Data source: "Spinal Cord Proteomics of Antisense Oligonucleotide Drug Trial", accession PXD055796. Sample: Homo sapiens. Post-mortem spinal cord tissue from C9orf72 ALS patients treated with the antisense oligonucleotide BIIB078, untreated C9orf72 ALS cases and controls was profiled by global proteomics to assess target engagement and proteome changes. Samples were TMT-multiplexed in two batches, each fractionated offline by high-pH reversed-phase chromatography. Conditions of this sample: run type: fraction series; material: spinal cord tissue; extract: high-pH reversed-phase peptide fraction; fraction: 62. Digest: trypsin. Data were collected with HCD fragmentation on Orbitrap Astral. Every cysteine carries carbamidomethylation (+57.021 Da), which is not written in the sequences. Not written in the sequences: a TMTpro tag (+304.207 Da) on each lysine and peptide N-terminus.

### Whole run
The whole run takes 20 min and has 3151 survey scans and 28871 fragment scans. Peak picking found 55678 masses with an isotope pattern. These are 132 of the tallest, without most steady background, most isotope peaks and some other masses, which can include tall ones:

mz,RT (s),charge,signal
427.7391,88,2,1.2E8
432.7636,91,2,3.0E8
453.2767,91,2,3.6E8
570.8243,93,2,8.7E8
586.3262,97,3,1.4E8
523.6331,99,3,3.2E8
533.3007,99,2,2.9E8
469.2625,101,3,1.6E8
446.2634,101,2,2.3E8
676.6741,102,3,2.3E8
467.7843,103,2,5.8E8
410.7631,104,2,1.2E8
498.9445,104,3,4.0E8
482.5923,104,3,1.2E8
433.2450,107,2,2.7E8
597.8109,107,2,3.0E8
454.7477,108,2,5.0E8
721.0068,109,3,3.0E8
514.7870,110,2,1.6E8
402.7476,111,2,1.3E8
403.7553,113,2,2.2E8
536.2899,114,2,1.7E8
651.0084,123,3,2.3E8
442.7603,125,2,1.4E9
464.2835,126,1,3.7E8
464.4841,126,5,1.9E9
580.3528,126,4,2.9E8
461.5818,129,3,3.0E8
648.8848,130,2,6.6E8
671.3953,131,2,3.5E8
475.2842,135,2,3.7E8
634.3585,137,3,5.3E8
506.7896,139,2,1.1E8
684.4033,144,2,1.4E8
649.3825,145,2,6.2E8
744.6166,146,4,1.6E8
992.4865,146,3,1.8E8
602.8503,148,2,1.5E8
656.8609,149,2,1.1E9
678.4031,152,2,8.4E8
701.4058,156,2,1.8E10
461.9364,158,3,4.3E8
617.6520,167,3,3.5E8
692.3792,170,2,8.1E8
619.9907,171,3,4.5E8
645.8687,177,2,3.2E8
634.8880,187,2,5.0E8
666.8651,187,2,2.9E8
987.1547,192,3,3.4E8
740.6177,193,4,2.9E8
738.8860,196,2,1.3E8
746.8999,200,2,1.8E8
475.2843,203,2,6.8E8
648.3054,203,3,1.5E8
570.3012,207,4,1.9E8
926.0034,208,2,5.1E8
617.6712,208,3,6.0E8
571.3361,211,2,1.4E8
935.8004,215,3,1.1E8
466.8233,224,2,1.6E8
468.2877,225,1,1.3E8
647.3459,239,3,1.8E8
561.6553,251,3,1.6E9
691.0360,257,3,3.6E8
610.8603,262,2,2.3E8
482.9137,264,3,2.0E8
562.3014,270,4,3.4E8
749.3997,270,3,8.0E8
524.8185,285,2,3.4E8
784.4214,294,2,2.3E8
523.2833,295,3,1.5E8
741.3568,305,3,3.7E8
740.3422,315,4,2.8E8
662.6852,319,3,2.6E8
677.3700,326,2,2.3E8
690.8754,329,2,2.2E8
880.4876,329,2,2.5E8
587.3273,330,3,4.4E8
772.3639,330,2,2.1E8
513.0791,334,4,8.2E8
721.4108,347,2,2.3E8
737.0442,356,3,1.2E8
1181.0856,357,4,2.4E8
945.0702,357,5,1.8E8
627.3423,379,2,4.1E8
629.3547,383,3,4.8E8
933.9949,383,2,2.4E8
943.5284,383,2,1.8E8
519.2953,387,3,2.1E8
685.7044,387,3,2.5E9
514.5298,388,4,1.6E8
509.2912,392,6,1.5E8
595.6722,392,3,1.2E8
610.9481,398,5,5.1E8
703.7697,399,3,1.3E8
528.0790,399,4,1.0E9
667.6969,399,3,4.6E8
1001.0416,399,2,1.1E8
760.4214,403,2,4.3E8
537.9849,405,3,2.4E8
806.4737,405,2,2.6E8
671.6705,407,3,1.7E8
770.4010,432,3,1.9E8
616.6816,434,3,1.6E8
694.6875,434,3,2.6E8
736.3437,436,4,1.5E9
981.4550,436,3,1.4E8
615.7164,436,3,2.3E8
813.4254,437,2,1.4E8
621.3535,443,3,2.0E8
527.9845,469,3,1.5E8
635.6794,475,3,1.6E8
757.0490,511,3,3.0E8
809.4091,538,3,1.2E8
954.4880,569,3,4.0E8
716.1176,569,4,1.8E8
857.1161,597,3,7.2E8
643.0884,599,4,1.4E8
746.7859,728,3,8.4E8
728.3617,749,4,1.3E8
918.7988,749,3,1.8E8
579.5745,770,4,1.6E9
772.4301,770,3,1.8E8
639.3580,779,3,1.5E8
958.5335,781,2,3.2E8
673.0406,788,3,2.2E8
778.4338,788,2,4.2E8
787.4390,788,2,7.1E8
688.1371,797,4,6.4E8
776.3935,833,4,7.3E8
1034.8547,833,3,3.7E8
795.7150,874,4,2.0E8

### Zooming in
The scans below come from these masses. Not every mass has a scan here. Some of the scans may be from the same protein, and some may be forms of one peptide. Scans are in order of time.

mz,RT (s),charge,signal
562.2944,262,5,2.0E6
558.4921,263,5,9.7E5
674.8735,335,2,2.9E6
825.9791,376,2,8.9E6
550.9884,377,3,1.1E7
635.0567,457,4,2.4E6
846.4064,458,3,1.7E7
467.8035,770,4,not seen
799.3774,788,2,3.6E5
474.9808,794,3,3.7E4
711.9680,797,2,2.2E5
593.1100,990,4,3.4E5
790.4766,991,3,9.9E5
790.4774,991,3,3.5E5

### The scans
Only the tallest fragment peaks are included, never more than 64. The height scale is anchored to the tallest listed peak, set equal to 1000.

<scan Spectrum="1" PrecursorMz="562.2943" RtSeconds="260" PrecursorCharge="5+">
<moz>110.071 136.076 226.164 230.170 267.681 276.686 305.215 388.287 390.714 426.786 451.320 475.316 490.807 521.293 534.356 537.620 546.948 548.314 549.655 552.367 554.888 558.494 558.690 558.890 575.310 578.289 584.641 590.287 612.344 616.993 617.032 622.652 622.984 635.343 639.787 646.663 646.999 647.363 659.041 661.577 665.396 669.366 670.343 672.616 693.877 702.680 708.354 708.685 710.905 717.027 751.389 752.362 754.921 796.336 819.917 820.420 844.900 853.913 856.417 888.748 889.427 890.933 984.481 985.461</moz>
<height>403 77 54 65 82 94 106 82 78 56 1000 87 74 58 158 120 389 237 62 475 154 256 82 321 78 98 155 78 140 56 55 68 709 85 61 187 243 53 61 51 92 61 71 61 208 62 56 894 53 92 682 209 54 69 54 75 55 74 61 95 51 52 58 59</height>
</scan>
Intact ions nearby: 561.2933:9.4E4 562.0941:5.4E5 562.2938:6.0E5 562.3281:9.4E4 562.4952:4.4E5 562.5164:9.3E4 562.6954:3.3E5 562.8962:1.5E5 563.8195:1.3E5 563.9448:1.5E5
Plausible peptides:
- NKEDQYDHLDAADMTK via the M+1 peak - 99%
Source protein: Heat shock 70 kDa protein 4 (HSPA4, P34932)
Matched peaks: {"451.320": "y1", "226.164": "y1++", "552.367": "y2", "276.686": "y2++", "856.417": "y12++", "490.807": "b3++", "548.314": "b4++", "612.344": "b5++", "693.877": "b6++", "751.389": "b7++", "819.917": "b8++", "546.948": "b8+++", "584.641": "b9+++", "622.984": "b10+++", "646.663": "b11+++", "670.343": "b12+++", "708.685": "b13+++", "752.362": "b14+++", "534.356": "y2-H2O", "267.681": "y2-H2O++", "665.396": "y3-H2O", "390.714": "y4-H2O++", "558.494": "p-H2O^5", "558.690": "p-NH3^5", "110.071": "immonium H", "136.076": "immonium Y", "305.215": "cleaved tag", "558.890": "p-NH3^5 iso1", "646.999": "b11+++ iso1", "820.420": "b8++ iso1"}

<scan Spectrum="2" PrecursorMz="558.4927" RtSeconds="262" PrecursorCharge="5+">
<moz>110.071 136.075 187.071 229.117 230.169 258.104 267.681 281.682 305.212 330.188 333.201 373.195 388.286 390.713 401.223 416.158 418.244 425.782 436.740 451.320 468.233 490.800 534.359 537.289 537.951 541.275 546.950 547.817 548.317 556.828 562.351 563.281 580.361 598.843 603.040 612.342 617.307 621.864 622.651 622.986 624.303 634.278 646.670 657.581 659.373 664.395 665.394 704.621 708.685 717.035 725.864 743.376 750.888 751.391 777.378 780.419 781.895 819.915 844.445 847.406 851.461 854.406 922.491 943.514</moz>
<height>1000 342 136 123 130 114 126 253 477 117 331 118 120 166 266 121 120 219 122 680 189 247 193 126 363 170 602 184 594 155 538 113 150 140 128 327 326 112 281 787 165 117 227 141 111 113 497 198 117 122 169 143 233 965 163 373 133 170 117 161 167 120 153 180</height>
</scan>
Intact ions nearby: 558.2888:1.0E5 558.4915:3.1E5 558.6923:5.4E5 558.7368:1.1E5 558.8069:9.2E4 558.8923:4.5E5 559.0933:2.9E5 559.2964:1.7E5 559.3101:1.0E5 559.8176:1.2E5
Plausible peptides:
- NKEDQYDHLDAADMT(-h2o)K - 90%
Source protein: Heat shock 70 kDa protein 4 (HSPA4, P34932)
Matched peaks: {"451.320": "y1", "534.359": "y2", "267.681": "y2++", "665.394": "y3", "333.201": "y3++", "780.419": "y4", "390.713": "y4++", "851.461": "y5", "922.491": "y6", "468.233": "y10+++", "847.406": "y12++", "490.800": "b3++", "548.317": "b4++", "612.342": "b5++", "751.391": "b7++", "819.915": "b8++", "546.950": "b8+++", "622.986": "b10+++", "646.670": "b11+++", "708.685": "b13+++", "187.071": "int(DA)", "229.117": "int(LD)", "562.351": "int(KE)", "110.071": "immonium H", "136.075": "immonium Y", "305.212": "cleaved tag"}

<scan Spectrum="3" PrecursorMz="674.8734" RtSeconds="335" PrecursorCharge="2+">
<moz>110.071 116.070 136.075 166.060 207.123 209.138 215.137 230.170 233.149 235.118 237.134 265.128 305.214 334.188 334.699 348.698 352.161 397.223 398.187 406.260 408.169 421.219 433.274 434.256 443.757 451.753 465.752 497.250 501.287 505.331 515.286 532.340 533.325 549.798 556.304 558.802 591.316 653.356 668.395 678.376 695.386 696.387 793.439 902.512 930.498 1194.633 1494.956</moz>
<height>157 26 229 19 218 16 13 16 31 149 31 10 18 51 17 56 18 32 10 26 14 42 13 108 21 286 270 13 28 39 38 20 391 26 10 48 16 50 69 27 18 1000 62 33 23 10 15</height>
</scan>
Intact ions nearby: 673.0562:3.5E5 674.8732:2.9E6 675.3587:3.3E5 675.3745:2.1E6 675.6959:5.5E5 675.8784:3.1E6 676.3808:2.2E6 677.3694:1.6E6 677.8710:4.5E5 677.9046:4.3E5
Plausible peptides:
- EVYPHVSTI - 99%
Source protein: Cullin-associated NEDD8-dissociated protein 1 (CAND1, Q86VP6)
Matched peaks: {"233.149": "y2", "556.304": "y5", "653.356": "y6", "434.256": "b1", "533.325": "b2", "696.387": "b3", "793.439": "b4", "930.498": "b5", "465.752": "b5++", "515.286": "b6++", "558.802": "b7++", "215.137": "y2-H2O", "678.376": "b3-H2O", "549.798": "b7-H2O++", "406.260": "a1", "505.331": "a2", "668.395": "a3", "207.123": "int(PH-CO)", "209.138": "int(HV-CO)", "235.118": "int(PH)", "237.134": "int(HV)", "334.188": "int(PHV)", "421.219": "int(PHVS)", "497.250": "int(VYPH)", "110.071": "immonium H", "136.075": "immonium Y", "305.214": "cleaved tag"}

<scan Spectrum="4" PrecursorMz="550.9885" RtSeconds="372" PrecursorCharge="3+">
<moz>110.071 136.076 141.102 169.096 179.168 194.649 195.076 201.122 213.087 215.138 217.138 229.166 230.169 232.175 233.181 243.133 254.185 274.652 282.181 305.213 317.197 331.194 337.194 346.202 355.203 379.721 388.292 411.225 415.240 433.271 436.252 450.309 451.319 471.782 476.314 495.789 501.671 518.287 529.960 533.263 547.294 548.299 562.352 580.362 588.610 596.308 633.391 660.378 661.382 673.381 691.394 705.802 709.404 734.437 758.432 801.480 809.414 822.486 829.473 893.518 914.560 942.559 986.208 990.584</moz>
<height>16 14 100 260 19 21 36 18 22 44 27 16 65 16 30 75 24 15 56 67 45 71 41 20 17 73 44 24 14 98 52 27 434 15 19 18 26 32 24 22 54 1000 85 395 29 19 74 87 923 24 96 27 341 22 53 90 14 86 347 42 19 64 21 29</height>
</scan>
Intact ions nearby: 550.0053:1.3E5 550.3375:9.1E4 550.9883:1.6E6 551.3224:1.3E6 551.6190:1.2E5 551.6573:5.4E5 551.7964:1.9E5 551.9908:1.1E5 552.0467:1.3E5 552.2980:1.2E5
Plausible peptides:
- QDLPALEEK - 99%
Source protein: Heat shock 70 kDa protein 4 (HSPA4, P34932)
Matched peaks: {"451.319": "y1", "580.362": "y2", "709.404": "y3", "355.203": "y3++", "822.486": "y4", "893.518": "y5", "990.584": "y6", "495.789": "y6++", "433.271": "b1", "548.299": "b2", "661.382": "b3", "758.432": "b4", "829.473": "b5", "942.559": "b6", "562.352": "y2-H2O", "691.394": "y3-H2O", "346.202": "y3-H2O++", "633.391": "a3", "801.480": "a5", "914.560": "a6", "141.102": "int(PA-CO)", "169.096": "int(PA)", "215.138": "int(LE-CO)", "243.133": "int(LE)", "282.181": "int(LPA)", "411.225": "int(PALE)", "305.213": "cleaved tag"}

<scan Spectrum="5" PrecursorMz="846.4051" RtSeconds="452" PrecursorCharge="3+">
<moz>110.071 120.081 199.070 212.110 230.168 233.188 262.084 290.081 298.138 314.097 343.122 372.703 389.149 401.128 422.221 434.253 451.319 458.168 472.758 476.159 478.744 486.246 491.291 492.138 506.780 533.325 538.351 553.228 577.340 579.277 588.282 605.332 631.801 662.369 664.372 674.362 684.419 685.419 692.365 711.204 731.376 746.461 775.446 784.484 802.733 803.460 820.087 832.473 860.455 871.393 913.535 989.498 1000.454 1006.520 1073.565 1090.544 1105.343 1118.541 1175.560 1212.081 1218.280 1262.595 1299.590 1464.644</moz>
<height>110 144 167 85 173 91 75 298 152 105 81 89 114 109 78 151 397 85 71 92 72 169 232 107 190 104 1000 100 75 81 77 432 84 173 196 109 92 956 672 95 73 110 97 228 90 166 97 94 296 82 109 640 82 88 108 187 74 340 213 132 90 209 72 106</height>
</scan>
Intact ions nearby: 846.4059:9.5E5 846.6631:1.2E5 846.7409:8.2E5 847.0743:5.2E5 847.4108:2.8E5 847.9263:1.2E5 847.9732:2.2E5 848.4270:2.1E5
Plausible peptides:
- WNSPAEEGSSDCEVFSK - 99%
Source protein: Heat shock 70 kDa protein 4 (HSPA4, P34932)
Matched peaks: {"451.319": "y1", "538.351": "y2", "685.419": "y3", "784.484": "y4", "913.535": "y5", "1073.565": "y6", "491.291": "b1", "605.332": "b2", "692.365": "b3", "860.455": "b5", "989.498": "b6", "1118.541": "b7", "1175.560": "b8", "1262.595": "b9", "1464.644": "b11", "674.362": "b3-H2O", "577.340": "a2", "664.372": "a3", "1090.544": "a7", "262.084": "int(CE-CO)", "290.081": "int(CE)", "298.138": "int(PAE)", "389.149": "int(CEV)", "492.138": "int(SDCE)", "120.081": "immonium F"}

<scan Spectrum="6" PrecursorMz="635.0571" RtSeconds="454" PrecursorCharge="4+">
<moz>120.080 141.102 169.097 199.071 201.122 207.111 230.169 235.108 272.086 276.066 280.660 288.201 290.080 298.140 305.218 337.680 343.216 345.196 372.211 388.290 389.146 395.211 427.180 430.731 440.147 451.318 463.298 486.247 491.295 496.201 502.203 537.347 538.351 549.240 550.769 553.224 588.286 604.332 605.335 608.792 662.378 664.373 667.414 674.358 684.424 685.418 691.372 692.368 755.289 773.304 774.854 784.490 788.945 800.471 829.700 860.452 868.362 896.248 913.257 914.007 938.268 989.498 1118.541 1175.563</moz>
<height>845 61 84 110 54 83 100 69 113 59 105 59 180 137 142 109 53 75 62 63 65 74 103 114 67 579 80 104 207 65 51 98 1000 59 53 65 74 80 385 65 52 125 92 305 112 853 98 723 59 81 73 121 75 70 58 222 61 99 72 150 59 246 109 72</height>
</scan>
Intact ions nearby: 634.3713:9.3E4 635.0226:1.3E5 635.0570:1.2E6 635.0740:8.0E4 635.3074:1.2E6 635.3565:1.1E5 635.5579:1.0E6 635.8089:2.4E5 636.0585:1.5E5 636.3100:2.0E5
The same neutral mass as scan 5, in a different charge state and at about the same time. The peaks in common include scan 5's b5, b6, b7, b8, y1, y2, y3 and y4.
Plausible peptides:
- WNSPAEEGSSDCEVFSK - 99%
Source protein: Heat shock 70 kDa protein 4 (HSPA4, P34932)
Matched peaks: {"451.318": "y1", "538.351": "y2", "685.418": "y3", "343.216": "y3++", "784.490": "y4", "774.854": "y11++", "491.295": "b1", "605.335": "b2", "692.368": "b3", "860.452": "b5", "989.498": "b6", "1118.541": "b7", "1175.563": "b8", "667.414": "y3-H2O", "674.358": "b3-H2O", "463.298": "a1", "664.373": "a3", "141.102": "int(PA-CO)", "169.097": "int(PA)", "207.111": "int(FS-CO)", "235.108": "int(FS)", "276.066": "int(DC)", "290.080": "int(CE)", "298.140": "int(PAE)", "389.146": "int(CEV)", "427.180": "int(PAEE)", "120.080": "immonium F"}

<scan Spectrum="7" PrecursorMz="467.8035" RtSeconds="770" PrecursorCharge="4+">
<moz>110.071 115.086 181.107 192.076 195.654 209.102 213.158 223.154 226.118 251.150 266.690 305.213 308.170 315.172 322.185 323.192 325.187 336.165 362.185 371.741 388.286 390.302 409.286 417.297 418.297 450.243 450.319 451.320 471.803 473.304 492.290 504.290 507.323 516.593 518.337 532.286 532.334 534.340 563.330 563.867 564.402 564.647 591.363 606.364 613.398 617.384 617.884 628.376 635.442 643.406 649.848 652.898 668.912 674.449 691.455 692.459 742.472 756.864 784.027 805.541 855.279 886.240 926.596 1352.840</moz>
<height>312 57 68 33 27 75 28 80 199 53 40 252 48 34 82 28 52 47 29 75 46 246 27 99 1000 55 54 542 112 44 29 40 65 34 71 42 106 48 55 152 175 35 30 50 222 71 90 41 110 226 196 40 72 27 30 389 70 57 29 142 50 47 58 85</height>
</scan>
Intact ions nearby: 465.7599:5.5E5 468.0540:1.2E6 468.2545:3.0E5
Plausible peptides:
- LPQVLAHLGALK - 99%
Source protein: Queuosine 5'-phosphate N-glycosylase/hydrolase (QNG1, Q5T6V5)
Matched peaks: {"451.320": "y1", "564.402": "y2", "635.442": "y3", "692.459": "y4", "805.541": "y5", "471.803": "y6++", "507.323": "y7++", "563.867": "y8++", "613.398": "y9++", "418.297": "b1", "643.406": "b3", "742.472": "b4", "926.596": "b6", "532.334": "b7++", "617.384": "b9++", "652.898": "b10++", "674.449": "y4-H2O", "668.912": "y10-NH3++", "390.302": "a1", "181.107": "int(AH-CO)", "209.102": "int(AH)", "213.158": "int(VL)", "223.154": "int(HL-CO)", "226.118": "int(PQ)", "251.150": "int(HL)", "308.170": "int(HLG)", "322.185": "int(LAH)", "325.187": "int(PQV)", "110.071": "immonium H", "305.213": "cleaved tag", "617.884": "b9++ iso1"}

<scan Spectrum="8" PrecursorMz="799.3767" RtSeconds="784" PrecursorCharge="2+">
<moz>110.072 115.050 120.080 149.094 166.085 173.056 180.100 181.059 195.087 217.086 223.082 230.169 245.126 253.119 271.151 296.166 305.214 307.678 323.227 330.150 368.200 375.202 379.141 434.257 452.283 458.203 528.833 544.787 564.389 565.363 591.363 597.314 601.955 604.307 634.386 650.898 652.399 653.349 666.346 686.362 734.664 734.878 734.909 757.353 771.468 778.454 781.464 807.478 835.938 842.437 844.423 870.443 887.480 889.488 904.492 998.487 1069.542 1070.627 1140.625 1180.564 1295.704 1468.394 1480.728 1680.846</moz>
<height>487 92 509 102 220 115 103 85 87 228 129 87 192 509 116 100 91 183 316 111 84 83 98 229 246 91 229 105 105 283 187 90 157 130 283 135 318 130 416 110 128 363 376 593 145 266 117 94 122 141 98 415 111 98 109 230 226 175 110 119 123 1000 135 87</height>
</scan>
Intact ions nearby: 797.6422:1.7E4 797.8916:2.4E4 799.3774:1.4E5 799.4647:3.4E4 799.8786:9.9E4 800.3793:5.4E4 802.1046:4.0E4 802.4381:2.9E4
Plausible peptides:
- EYCIQAFESF - 99%
Source protein: Cullin-associated NEDD8-dissociated protein 1 (CAND1, Q86VP6)
Matched peaks: {"166.085": "y1", "253.119": "y2", "434.257": "b1", "597.314": "b2", "757.353": "b3", "870.443": "b4", "998.487": "b5", "1069.542": "b6", "842.437": "a4", "120.080": "immonium F", "305.214": "cleaved tag"}

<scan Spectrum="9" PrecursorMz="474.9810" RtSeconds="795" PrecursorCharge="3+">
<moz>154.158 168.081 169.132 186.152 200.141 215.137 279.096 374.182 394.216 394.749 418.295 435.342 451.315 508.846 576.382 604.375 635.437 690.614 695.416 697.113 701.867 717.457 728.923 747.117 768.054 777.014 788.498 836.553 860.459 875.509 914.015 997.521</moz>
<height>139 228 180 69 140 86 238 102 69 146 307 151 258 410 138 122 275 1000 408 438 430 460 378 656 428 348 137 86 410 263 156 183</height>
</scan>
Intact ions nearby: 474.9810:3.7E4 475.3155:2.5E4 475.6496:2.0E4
Plausible peptides:
- LWLAALK - 90%
Source protein: HEAT repeat-containing protein 5B (HEATR5B, Q9P2D3)
Matched peaks: {"451.315": "y1", "635.437": "y3", "418.295": "b1", "604.375": "b2", "717.457": "b3", "788.498": "b4", "576.382": "a2"}

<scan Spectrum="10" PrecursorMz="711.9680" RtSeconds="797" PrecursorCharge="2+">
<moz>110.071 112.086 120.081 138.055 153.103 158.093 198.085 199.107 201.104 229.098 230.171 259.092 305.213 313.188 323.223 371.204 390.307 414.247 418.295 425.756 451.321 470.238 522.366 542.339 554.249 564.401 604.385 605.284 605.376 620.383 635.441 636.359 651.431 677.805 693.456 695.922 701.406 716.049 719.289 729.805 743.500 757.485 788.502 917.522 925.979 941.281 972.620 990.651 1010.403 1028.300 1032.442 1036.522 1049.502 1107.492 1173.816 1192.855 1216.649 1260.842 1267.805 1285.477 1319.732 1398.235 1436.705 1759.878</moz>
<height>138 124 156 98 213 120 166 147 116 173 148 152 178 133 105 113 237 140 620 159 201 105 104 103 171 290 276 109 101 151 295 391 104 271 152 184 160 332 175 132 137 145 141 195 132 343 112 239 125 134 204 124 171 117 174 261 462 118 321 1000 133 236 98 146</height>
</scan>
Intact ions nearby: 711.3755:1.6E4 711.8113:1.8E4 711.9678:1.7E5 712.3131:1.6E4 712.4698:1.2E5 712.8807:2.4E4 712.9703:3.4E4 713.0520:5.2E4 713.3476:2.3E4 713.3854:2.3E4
Same neutral mass as scan 9, in a different charge state and at about the same time. The peaks in common include scan 9's b1, b2, b4, y1 and y3.
Plausible peptides:
- LWLAALK - 98%
Source protein: HEAT repeat-containing protein 5B (HEATR5B, Q9P2D3)
Matched peaks: {"451.321": "y1", "564.401": "y2", "635.441": "y3", "418.295": "b1", "604.385": "b2", "788.502": "b4", "972.620": "b6", "390.307": "a1", "305.213": "cleaved tag"}

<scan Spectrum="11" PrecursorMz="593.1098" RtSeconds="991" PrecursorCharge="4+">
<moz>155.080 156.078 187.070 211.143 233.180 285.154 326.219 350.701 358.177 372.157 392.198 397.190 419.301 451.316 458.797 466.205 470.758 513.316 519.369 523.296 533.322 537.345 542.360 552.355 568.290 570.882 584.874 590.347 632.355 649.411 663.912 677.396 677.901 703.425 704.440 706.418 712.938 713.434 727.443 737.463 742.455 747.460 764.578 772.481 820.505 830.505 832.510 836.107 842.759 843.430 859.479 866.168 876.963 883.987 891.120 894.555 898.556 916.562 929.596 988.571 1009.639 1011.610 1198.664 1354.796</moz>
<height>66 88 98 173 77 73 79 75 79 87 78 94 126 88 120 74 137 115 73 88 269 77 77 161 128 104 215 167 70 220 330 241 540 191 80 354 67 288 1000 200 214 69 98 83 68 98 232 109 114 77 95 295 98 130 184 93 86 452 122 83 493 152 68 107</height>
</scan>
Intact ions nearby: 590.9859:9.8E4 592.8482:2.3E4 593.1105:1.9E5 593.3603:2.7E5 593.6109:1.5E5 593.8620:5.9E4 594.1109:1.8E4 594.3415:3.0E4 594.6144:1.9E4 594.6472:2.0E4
Plausible peptides:
- IDLRPVLGEGVPILASFLR - 90%
Source protein: Cullin-associated NEDD8-dissociated protein 1 (CAND1, Q86VP6)
Matched peaks: {"706.418": "y6", "916.562": "y8", "533.322": "b2", "584.874": "b8++", "1354.796": "b10", "677.901": "b10++", "727.443": "b11++", "832.510": "b13++", "898.556": "y8-H2O", "677.396": "y13-H2O++"}

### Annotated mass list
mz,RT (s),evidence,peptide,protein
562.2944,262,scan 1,NKEDQYDHLDAADMTK via the M+1 peak,HSPA4
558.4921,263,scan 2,NKEDQYDHLDAADMT(-h2o)K,HSPA4
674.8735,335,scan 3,EVYPHVSTI,CAND1
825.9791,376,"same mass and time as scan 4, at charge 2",QDLPALEEK,HSPA4
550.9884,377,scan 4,QDLPALEEK,HSPA4
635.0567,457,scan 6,WNSPAEEGSSDCEVFSK,HSPA4
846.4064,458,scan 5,WNSPAEEGSSDCEVFSK,HSPA4
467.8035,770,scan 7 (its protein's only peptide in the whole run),LPQVLAHLGALK,QNG1 (rests on one peptide)
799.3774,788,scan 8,EYCIQAFESF,CAND1
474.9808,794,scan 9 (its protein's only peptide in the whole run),LWLAALK,HEATR5B (rests on one peptide)
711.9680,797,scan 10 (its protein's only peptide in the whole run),LWLAALK,HEATR5B (rests on one peptide)
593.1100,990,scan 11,IDLRPVLGEGVPILASFLR,CAND1
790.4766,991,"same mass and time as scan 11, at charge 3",IDLRPVLGEGVPILASFLR,CAND1
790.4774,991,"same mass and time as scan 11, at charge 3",IDLRPVLGEGVPILASFLR,CAND1

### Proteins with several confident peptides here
- Scans 1, 2, 4, 5 and 6: 3 peptides of Heat shock 70 kDa protein 4 (HSPA4, P34932). These scans cover residues 186-194, 406-422 and 718-733 of its 840 residues.
- Scans 3, 8 and 11: 3 peptides of Cullin-associated NEDD8-dissociated protein 1 (CAND1, Q86VP6). These scans cover residues 273-282, 289-297 and 642-660 of its 1230 residues.